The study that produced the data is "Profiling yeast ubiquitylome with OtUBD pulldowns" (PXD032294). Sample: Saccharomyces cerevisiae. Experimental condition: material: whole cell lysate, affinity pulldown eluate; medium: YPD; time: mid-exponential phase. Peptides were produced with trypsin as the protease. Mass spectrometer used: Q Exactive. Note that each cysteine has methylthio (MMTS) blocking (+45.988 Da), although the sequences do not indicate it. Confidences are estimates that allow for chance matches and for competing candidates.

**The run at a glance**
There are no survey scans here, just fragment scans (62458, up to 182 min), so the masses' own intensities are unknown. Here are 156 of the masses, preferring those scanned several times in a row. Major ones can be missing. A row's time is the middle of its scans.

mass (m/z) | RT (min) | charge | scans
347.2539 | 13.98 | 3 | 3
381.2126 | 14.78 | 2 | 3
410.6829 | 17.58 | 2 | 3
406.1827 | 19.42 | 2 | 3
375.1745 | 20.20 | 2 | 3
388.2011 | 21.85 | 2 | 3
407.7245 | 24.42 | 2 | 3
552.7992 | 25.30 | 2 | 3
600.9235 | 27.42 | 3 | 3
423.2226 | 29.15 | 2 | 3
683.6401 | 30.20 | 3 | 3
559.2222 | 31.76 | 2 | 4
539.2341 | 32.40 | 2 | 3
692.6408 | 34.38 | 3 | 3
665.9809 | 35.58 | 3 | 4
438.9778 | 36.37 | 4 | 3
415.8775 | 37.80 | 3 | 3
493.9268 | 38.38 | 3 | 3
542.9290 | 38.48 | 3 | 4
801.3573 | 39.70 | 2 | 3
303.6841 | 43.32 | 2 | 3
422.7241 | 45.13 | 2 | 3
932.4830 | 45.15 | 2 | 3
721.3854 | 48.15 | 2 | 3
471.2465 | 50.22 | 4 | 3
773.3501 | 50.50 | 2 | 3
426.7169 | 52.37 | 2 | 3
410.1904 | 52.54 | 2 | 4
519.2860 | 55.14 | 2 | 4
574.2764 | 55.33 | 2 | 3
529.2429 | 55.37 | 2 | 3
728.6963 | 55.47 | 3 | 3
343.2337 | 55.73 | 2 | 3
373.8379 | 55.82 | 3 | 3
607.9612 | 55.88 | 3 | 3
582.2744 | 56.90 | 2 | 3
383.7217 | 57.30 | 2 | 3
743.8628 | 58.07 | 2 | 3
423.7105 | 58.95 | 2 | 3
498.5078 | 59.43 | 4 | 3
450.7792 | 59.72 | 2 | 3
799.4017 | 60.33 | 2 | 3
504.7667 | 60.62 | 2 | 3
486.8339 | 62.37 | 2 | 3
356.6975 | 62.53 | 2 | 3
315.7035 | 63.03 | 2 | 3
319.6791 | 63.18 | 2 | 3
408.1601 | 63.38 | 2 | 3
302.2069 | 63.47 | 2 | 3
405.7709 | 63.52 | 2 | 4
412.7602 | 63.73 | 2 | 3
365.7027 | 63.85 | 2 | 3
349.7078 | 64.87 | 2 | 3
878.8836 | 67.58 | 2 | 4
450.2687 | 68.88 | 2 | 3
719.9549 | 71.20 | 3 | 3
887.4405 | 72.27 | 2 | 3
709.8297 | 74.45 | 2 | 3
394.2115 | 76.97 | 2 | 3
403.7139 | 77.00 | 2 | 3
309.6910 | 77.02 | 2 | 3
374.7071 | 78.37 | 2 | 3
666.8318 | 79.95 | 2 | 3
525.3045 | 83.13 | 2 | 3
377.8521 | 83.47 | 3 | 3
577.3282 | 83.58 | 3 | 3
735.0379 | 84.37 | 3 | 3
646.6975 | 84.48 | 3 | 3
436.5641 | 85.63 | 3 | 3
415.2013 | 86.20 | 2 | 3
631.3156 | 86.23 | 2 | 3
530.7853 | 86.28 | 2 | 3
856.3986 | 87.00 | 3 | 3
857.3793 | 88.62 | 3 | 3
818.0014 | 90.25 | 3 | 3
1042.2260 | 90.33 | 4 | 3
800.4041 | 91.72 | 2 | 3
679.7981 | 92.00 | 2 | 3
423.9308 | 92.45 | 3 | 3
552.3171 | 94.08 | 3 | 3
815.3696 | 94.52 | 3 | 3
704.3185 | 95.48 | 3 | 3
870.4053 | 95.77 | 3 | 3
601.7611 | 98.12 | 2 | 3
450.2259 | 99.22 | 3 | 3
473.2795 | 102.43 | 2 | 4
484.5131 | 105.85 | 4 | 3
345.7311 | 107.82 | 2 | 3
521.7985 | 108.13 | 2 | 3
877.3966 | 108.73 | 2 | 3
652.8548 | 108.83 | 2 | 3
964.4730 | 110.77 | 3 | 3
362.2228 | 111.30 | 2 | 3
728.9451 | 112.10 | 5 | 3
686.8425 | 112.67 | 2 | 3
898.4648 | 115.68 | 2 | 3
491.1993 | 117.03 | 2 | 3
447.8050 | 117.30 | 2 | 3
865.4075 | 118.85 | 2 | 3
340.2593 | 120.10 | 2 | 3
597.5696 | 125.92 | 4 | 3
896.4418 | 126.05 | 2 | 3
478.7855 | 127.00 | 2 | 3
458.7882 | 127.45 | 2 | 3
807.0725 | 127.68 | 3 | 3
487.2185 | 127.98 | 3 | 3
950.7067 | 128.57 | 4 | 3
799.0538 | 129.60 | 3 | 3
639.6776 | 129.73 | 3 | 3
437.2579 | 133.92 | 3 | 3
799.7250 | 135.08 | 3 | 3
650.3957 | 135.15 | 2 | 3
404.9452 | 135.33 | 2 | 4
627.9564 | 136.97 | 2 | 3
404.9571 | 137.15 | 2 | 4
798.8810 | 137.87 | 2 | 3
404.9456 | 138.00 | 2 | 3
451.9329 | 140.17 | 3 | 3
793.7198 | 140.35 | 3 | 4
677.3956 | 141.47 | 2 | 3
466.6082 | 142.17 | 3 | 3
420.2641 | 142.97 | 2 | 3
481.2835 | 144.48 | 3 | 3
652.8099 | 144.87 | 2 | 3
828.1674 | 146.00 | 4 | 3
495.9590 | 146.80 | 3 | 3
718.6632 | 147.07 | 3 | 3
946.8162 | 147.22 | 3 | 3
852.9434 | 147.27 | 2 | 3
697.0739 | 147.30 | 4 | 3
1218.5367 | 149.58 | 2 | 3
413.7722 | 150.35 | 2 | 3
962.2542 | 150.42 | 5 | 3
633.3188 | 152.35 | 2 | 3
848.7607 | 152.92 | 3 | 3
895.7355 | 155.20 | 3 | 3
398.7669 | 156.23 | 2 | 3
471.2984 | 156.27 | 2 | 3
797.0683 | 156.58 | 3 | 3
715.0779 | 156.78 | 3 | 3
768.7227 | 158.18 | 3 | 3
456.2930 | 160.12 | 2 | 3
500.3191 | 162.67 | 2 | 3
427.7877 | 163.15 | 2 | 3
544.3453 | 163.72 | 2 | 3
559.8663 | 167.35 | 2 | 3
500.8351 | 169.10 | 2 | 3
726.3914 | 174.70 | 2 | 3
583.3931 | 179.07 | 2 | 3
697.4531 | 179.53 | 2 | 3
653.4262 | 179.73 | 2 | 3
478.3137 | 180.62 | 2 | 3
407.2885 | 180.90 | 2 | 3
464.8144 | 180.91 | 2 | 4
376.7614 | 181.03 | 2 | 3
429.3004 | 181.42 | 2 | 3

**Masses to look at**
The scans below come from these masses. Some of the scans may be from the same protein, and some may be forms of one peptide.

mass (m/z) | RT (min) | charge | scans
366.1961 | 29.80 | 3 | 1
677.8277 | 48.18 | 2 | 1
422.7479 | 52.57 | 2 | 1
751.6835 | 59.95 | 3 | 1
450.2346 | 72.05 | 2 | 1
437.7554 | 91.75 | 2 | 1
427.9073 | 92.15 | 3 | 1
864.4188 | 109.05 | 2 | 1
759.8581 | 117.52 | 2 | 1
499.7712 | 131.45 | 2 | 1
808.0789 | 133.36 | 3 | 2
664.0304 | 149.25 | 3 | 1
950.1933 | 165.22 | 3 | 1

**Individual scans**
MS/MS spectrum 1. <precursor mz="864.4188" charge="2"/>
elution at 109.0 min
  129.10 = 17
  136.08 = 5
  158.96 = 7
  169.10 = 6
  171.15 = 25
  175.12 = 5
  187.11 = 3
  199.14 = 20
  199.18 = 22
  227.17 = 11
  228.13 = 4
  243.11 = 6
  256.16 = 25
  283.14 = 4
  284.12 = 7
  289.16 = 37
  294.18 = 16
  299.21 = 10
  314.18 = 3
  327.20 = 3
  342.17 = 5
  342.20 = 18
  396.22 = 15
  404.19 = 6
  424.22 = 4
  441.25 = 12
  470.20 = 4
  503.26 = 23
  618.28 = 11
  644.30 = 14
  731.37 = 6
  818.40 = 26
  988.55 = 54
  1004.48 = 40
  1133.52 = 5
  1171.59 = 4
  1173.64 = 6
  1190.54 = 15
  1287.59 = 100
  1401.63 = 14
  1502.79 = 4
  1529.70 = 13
Best match: VVGANPGEWSIDVDNR, 0.99
Protein: Inositol monophosphatase 1 (INM1, P38710)
What each peak is: 171.15 a(2); 175.12 y(1); 199.14 b(2); 228.13 internal VGA; 243.11 internal GAN; 256.16 b(3); 283.14 internal ANP; 284.12 internal PGE; 289.16 y(2); 299.21 a(4); 327.20 b(4); 404.19 y(3); 424.22 b(5)-NH3; 441.25 b(5); 470.20 internal PGEW; 503.26 y(4); 618.28 y(5); 644.30 y(11)++; 731.37 y(6); 818.40 y(7); 1004.48 y(8); 1133.52 y(9); 1190.54 y(10); 1287.59 y(11); 1401.63 y(12); 1529.70 y(14)

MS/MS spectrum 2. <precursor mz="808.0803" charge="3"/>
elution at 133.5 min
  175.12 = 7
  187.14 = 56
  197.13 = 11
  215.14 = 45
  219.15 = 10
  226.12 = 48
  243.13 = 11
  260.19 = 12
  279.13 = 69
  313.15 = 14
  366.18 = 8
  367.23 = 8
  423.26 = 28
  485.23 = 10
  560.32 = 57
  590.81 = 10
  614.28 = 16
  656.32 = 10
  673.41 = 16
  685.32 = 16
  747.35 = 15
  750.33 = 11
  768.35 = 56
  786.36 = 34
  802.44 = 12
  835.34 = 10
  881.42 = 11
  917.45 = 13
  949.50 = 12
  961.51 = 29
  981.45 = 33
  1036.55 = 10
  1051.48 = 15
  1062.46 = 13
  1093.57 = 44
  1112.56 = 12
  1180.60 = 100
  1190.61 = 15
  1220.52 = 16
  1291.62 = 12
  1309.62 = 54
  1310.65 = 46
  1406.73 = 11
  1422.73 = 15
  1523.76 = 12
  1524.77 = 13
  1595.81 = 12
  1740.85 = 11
Best match: LTPQSATEATLESGSFEIHYLK, 0.90
Protein: Protein transport protein SEC22 (SEC22, P22214)
What each peak is: 187.14 a(2); 197.13 b(2)-H2O; 215.14 b(2); 226.12 internal PQ; 243.13 internal LE; 260.19 y(2); 313.15 internal PQS; 423.26 y(3); 485.23 internal PQSAT; 560.32 y(4); 590.81 y(10)++; 673.41 y(5); 802.44 y(6); 881.42 b(9)-H2O; 949.50 y(7); 1036.55 y(8); 1093.57 y(9); 1180.60 y(10); 1291.62 y(11)-H2O; 1309.62 y(11); 1422.73 y(12); 1523.76 y(13); 1524.77 y(13) iso1

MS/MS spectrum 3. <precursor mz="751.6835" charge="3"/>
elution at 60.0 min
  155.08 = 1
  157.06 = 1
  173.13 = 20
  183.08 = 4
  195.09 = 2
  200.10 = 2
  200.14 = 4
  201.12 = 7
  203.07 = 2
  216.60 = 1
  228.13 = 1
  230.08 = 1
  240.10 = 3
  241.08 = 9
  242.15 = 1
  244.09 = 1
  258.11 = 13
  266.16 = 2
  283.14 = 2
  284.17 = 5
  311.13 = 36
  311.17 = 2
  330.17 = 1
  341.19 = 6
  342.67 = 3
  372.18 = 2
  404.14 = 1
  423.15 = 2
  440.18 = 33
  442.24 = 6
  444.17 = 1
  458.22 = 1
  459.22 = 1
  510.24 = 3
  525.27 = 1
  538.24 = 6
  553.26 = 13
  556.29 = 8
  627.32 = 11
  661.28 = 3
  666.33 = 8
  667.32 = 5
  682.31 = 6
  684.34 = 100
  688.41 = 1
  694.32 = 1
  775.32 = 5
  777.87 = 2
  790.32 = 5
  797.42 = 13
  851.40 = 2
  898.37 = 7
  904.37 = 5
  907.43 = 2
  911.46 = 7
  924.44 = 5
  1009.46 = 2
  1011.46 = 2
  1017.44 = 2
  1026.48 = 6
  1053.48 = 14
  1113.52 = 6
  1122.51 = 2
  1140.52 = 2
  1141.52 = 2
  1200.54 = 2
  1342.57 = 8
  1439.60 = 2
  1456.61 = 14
Best match: [Gln->pyro-Glu]-QAQELEKNESSDNIGANTGHK, 0.99
Protein: General amino acid permease AGP1 (AGP1, P25376)
What each peak is: 155.08 a(2); 183.08 b(2); 195.09 internal GH; 200.10 internal AQ; 200.14 internal NI-CO; 203.07 internal SD; 228.13 internal NI; 230.08 internal DN; 240.10 internal QE-H2O; 242.15 internal IGA; 244.09 internal NE; 258.11 internal QE; 266.16 y(2)-H2O; 283.14 a(3); 284.17 y(2); 311.13 b(3); 341.19 y(3); 342.67 y(7)++; 372.18 internal EKN; 404.14 internal SSDN; 423.15 b(4)-NH3; 440.18 b(4); 442.24 y(4); 459.22 internal KNES; 525.27 a(5); 553.26 b(5); 556.29 y(5); 627.32 y(6); 666.33 y(7)-H2O; 667.32 y(7)-NH3; 682.31 b(6); 684.34 y(7); 777.87 y(15)-NH3++; 797.42 y(8); 907.43 y(17)++; 911.46 y(9); 924.44 b(8); 1009.46 y(10)-NH3; 1026.48 y(10); 1053.48 b(9); 1113.52 y(11); 1122.51 b(10)-H2O; 1140.52 b(10); 1141.52 b(10) iso1; 1200.54 y(12); 1342.57 b(12); 1439.60 b(13)-NH3; 1456.61 b(13)

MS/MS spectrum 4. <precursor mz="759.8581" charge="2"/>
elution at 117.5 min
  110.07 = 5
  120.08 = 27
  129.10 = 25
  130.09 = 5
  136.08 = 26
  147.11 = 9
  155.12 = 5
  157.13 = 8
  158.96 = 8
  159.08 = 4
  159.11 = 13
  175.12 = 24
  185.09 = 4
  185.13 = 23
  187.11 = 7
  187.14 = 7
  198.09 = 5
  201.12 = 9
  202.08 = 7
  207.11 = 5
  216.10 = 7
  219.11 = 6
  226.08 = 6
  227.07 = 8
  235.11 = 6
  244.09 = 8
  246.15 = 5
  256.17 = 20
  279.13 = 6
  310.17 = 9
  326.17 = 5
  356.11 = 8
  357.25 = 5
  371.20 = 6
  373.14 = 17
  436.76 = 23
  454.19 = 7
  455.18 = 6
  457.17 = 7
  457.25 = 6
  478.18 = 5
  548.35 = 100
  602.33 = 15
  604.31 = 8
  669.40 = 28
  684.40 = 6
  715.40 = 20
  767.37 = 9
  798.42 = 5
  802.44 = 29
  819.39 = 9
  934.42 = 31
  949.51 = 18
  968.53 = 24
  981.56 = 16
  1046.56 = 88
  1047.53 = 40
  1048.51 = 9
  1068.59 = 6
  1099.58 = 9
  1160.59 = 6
Best match: QDEVIDSQFFYK, 0.99
Protein: GPI ethanolamine phosphate transferase 1 (MCD4, P36051)
What each peak is: 120.08 imm F; 129.10 y(1)-H2O; 130.09 y(1)-NH3; 136.08 imm Y; 147.11 y(1); 216.10 a(2); 226.08 b(2)-H2O; 227.07 b(2)-NH3; 244.09 b(2); 310.17 y(2); 356.11 b(3)-NH3; 373.14 b(3); 454.19 b(4)-H2O; 455.18 b(4)-NH3; 457.25 y(3); 604.31 y(4); 819.39 y(6); 934.42 y(7); 1047.53 y(8)
Probable co-eluting peptide: TGSNNPFSLENIAR, 2+, precursor 760.38. Ions: 159.08 b(2); 175.12 y(1); 246.15 y(2); 602.33 y(5); 715.40 y(6); 802.44 y(7); 949.51 y(8); 1046.56 y(9)

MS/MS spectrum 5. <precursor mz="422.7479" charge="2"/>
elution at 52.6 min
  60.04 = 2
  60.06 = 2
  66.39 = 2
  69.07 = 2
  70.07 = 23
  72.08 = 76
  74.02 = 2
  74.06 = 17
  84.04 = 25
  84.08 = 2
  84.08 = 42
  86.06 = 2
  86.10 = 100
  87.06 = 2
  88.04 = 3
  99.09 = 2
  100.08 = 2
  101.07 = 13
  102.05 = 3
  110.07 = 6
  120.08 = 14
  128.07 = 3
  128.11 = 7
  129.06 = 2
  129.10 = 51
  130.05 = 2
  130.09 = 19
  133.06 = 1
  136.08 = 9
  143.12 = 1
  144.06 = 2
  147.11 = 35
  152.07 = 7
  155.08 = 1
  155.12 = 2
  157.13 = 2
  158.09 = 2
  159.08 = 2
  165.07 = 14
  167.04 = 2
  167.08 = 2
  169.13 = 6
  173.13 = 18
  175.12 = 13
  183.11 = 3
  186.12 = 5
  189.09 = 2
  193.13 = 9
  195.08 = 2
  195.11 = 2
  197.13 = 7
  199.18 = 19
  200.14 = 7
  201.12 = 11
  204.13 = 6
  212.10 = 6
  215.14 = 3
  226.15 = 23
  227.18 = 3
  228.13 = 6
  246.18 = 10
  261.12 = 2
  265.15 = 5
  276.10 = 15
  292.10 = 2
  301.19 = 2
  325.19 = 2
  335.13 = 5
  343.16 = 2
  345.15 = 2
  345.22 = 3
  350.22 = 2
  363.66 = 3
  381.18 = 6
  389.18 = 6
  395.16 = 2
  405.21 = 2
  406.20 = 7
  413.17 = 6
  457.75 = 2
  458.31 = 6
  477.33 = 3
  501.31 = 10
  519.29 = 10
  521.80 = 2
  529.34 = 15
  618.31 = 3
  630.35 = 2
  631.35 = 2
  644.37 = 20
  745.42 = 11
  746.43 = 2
Best match: VTDALAVR, 0.99
Protein: Oxysterol-binding protein homolog 6 (OSH6, Q02201) (or a close relative)
What each peak is: 72.08 imm V; 74.06 imm T; 86.10 imm L/I; 88.04 imm D; 158.09 y(1)-NH3; 173.13 a(2); 175.12 y(1); 183.11 b(2)-H2O; 201.12 b(2); 345.22 y(3); 458.31 y(4); 529.34 y(5); 644.37 y(6); 745.42 y(7)

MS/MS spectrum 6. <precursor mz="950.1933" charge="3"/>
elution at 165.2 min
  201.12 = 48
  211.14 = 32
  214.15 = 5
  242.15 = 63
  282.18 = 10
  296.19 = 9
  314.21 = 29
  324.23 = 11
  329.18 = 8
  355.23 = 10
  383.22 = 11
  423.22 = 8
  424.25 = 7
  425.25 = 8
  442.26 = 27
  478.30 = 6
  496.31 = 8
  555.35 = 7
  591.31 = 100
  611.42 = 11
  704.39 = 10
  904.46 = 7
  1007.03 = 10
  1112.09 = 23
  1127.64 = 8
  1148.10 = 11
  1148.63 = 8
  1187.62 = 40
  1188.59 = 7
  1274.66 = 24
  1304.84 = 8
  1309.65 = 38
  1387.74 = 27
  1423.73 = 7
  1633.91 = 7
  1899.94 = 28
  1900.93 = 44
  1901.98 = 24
Best match: SILQIAPILPGQQFTDKFFIPAFEK, 0.90
Protein: Oxysterol-binding protein homolog 6 (OSH6, Q02201)
What each peak is: 201.12 b(2); 211.14 internal PI; 214.15 internal LQ-CO; 242.15 internal LQ; 282.18 internal IAP; 296.19 b(3)-H2O; 314.21 b(3); 324.23 internal PIL; 355.23 internal ILQ; 423.22 y(3); 424.25 b(4)-H2O; 442.26 b(4); 478.30 internal PILPG; 555.35 b(5); 591.31 y(5); 704.39 y(6); 1007.03 y(17)++; 1112.09 y(19)++; 1899.94 y(16)

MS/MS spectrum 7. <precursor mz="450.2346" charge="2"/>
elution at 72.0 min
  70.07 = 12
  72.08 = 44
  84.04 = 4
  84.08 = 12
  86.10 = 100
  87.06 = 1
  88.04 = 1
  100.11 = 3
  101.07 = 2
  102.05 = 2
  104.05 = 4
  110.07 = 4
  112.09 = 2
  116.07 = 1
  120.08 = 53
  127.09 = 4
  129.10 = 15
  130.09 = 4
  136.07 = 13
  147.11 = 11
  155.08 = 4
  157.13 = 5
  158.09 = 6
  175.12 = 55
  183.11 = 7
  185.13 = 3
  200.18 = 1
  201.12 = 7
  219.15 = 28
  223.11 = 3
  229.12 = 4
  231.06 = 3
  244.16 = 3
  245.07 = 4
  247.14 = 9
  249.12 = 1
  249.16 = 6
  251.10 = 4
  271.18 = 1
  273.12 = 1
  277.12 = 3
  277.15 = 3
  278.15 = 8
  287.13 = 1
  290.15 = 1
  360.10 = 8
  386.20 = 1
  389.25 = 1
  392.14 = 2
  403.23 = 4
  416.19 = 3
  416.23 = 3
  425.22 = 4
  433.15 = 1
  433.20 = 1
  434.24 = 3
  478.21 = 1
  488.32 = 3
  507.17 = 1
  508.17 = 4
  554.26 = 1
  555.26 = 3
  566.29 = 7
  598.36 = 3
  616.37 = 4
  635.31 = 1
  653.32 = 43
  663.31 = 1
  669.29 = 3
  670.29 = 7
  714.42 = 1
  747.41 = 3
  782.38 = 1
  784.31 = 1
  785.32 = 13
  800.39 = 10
Best match: VFSYIDR, 0.99
Protein: General amino acid permease AGP1 (AGP1, P25376)
What each peak is: 72.08 imm V; 86.10 imm L/I; 88.04 imm D; 112.09 imm R-NH3; 120.08 imm F; 136.07 imm Y; 158.09 y(1)-NH3; 175.12 y(1); 201.12 internal ID-CO; 219.15 a(2); 223.11 internal SY-CO; 229.12 internal ID; 247.14 b(2); 249.16 internal YI-CO; 251.10 internal SY; 273.12 y(2)-NH3; 277.15 internal YI; 290.15 y(2); 386.20 y(3)-NH3; 403.23 y(3); 566.29 y(4); 635.31 y(5)-H2O; 653.32 y(5); 782.38 y(6)-H2O; 800.39 y(6)

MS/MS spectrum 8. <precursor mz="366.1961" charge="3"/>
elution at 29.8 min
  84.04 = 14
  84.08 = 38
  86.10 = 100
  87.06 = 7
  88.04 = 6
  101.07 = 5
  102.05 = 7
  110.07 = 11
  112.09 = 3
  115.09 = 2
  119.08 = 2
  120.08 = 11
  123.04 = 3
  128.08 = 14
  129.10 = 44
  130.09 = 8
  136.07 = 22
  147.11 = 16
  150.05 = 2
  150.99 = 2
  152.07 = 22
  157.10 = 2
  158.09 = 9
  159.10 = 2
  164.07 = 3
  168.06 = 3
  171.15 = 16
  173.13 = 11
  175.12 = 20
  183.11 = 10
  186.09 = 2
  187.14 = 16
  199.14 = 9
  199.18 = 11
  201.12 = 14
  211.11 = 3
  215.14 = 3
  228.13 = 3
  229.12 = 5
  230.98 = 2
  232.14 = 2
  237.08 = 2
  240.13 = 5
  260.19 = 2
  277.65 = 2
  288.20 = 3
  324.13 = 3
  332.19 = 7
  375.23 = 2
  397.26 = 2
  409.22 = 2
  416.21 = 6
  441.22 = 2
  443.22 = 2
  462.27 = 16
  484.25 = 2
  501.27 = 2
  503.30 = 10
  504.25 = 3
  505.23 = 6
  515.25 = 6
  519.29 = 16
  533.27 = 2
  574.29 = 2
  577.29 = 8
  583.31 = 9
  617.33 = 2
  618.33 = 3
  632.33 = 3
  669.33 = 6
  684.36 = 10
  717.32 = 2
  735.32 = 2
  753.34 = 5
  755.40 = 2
Best match: LNNATGEHLK, 0.99
Protein: Cell division control protein 25 (CDC25, P04821)
What each peak is: 84.04 imm E-H2O; 84.08 imm K-NH3; 86.10 imm L/I; 87.06 imm N; 102.05 imm E; 110.07 imm H; 129.10 y(1)-H2O; 130.09 y(1)-NH3; 147.11 y(1); 211.11 b(2)-NH3; 228.13 b(2); 260.19 y(2); 324.13 internal GEH; 397.26 y(3); 583.31 y(5); 684.36 y(6); 755.40 y(7)

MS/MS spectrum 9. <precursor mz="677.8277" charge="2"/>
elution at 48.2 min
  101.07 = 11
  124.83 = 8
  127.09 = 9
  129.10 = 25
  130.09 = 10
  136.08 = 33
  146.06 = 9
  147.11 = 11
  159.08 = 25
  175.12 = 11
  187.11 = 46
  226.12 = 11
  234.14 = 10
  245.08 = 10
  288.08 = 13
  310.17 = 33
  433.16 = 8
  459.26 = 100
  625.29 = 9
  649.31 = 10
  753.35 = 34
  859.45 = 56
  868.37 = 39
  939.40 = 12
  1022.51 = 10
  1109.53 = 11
Best match: TGSSYGETLPQSK, 0.99
Protein: Protein kinase-like protein SCY1 (SCY1, P53009)
What each peak is: 101.07 imm Q; 129.10 y(1)-H2O; 130.09 y(1)-NH3; 136.08 imm Y; 147.11 y(1); 159.08 b(2); 226.12 internal PQ; 234.14 y(2); 459.26 y(4); 859.45 y(8); 1022.51 y(9); 1109.53 y(10)

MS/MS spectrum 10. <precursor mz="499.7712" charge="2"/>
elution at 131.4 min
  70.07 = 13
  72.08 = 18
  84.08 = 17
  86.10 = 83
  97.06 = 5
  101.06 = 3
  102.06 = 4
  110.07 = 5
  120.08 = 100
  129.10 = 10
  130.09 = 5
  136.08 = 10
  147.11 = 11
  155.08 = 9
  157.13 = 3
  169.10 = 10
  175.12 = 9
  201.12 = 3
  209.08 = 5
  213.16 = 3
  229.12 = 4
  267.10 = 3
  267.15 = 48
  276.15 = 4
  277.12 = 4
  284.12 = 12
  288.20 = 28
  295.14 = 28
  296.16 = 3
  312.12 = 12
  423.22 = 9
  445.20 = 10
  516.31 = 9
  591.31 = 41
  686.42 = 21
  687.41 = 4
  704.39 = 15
Against scan 6, this peptide measures about 1850.03 Da lighter. Recurring here: that scan's y(3), y(5) and y(6).
Best match: FFIPAFEK, 0.99
Protein: Oxysterol-binding protein homolog 6 (OSH6, Q02201)
What each peak is: 70.07 imm P; 84.08 imm K-NH3; 86.10 imm L/I; 102.06 imm E; 120.08 imm F; 129.10 y(1)-H2O; 130.09 y(1)-NH3; 147.11 y(1); 169.10 internal PA; 267.15 a(2); 276.15 y(2); 277.12 internal FE; 295.14 b(2); 296.16 y(5)++; 423.22 y(3); 445.20 internal PAFE; 591.31 y(5); 704.39 y(6)

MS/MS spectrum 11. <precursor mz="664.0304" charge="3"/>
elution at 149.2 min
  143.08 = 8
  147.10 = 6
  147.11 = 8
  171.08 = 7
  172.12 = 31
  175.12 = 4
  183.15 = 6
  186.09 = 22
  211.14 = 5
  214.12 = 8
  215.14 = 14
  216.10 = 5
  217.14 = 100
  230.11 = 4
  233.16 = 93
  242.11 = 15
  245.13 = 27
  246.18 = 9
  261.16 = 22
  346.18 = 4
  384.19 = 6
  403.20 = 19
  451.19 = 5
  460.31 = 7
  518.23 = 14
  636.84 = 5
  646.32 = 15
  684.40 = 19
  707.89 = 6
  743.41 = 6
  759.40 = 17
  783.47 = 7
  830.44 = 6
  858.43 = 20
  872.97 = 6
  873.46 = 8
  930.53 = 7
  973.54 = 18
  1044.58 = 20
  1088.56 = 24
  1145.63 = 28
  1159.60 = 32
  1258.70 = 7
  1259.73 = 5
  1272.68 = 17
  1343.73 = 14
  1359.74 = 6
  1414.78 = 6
Best match: FIANANTLTNFVSHTIVK, 0.99
Protein: Cell division control protein 25 (CDC25, P04821)
What each peak is: 147.11 y(1); 233.16 a(2); 246.18 y(2); 261.16 b(2); 460.31 y(4); 684.40 y(6); 783.47 y(7); 930.53 y(8); 1044.58 y(9); 1145.63 y(10); 1258.70 y(11); 1359.74 y(12)

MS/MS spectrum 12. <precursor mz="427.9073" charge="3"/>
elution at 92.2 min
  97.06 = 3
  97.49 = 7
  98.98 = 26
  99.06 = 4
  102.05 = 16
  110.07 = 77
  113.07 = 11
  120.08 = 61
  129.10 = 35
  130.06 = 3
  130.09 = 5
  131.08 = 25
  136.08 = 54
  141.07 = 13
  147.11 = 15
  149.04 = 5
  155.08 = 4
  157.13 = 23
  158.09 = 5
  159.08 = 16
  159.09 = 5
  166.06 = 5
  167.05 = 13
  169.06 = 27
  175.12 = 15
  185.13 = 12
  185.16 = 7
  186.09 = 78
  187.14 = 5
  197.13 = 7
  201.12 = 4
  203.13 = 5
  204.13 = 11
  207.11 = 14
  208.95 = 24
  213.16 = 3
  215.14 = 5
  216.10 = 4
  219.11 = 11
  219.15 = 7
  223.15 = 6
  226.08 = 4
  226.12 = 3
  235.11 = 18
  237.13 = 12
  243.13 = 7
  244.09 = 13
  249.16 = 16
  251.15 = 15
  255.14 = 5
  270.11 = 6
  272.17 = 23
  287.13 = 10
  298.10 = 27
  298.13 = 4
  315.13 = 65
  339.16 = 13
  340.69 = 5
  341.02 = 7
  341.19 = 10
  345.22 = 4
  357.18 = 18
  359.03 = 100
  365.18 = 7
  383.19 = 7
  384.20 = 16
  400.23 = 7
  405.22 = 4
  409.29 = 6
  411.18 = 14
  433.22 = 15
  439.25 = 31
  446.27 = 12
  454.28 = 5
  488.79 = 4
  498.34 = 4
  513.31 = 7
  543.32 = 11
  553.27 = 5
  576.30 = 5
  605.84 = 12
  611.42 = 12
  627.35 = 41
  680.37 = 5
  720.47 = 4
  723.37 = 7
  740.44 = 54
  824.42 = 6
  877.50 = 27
Best match: ASFVHLNIQPR, 0.99
Protein: Protein kinase-like protein SCY1 (SCY1, P53009)
What each peak is: 110.07 imm H; 120.08 imm F; 131.08 a(2); 141.07 b(2)-H2O; 158.09 y(1)-NH3; 159.08 b(2); 175.12 y(1); 255.14 y(2)-NH3; 272.17 y(2); 384.20 internal FVH; 400.23 y(3); 439.25 y(7)++; 488.79 y(8)++; 513.31 y(4); 605.84 y(10)++; 627.35 y(5); 740.44 y(6); 877.50 y(7)

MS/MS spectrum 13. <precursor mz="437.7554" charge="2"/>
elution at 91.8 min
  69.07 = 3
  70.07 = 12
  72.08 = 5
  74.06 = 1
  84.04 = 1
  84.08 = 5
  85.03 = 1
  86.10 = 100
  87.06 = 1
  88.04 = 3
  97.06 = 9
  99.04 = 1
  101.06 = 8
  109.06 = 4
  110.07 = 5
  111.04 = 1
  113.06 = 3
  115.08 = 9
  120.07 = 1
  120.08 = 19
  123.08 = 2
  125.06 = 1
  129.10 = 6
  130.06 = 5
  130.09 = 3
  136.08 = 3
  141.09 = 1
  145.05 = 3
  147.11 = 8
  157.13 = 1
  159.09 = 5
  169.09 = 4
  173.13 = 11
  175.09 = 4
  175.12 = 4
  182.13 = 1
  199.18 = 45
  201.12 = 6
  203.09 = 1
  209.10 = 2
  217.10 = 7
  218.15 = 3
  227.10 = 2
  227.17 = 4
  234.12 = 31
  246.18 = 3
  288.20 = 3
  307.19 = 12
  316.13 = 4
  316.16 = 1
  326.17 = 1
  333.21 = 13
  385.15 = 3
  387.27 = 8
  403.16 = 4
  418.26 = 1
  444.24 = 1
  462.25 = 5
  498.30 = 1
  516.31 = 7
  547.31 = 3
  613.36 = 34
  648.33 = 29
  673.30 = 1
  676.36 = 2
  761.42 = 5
Best match: LIWESVK, 0.95
Protein: Inositol monophosphatase 1 (INM1, P38710)
What each peak is: 72.08 imm V; 84.04 imm E-H2O; 84.08 imm K-NH3; 86.10 imm L/I; 129.10 y(1)-H2O; 130.09 y(1)-NH3; 147.11 y(1); 159.09 imm W; 199.18 a(2); 227.17 b(2); 246.18 y(2); 316.13 internal WE; 316.16 y(5)-NH3++; 333.21 y(3); 385.15 internal WES-H2O; 403.16 internal WES; 444.24 y(4)-H2O; 462.25 y(4); 648.33 y(5); 761.42 y(6)

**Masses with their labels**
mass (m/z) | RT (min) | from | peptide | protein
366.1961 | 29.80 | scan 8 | LNNATGEHLK | CDC25
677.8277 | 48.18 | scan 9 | TGSSYGETLPQSK | SCY1
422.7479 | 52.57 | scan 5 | VTDALAVR | OSH6 (or a close relative)
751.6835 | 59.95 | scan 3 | [Gln->pyro-Glu]-QAQELEKNESSDNIGANTGHK | AGP1
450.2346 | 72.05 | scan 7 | VFSYIDR | AGP1
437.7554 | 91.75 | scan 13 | LIWESVK | INM1
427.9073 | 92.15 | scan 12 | ASFVHLNIQPR | SCY1
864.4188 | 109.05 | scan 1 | VVGANPGEWSIDVDNR | INM1
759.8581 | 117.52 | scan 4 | QDEVIDSQFFYK | MCD4
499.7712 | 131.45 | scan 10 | FFIPAFEK | OSH6
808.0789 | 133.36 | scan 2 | LTPQSATEATLESGSFEIHYLK | SEC22
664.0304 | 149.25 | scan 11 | FIANANTLTNFVSHTIVK | CDC25
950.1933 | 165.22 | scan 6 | SILQIAPILPGQQFTDKFFIPAFEK | OSH6

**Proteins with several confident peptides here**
- Scans 1 and 13: 2 peptides of Inositol monophosphatase 1 (INM1, P38710). These scans cover residues 56-62 and 246-261 of its 295 residues.
- Scans 3 and 7: 2 peptides of General amino acid permease AGP1 (AGP1, P25376). These scans cover residues 92-112 and 443-449 of its 633 residues.
- Scans 5, 6 and 10: 3 peptides of Oxysterol-binding protein homolog 6 (OSH6, Q02201). These scans cover residues 335-342 and 406-430 of its 448 residues. 1 of the peptides could also come from a close relative.
- Scans 8 and 11: 2 peptides of Cell division control protein 25 (CDC25, P04821). These scans cover residues 832-841 and 1350-1367 of its 1589 residues.
- Scans 9 and 12: 2 peptides of Protein kinase-like protein SCY1 (SCY1, P53009). These scans cover residues 167-177 and 666-678 of its 804 residues.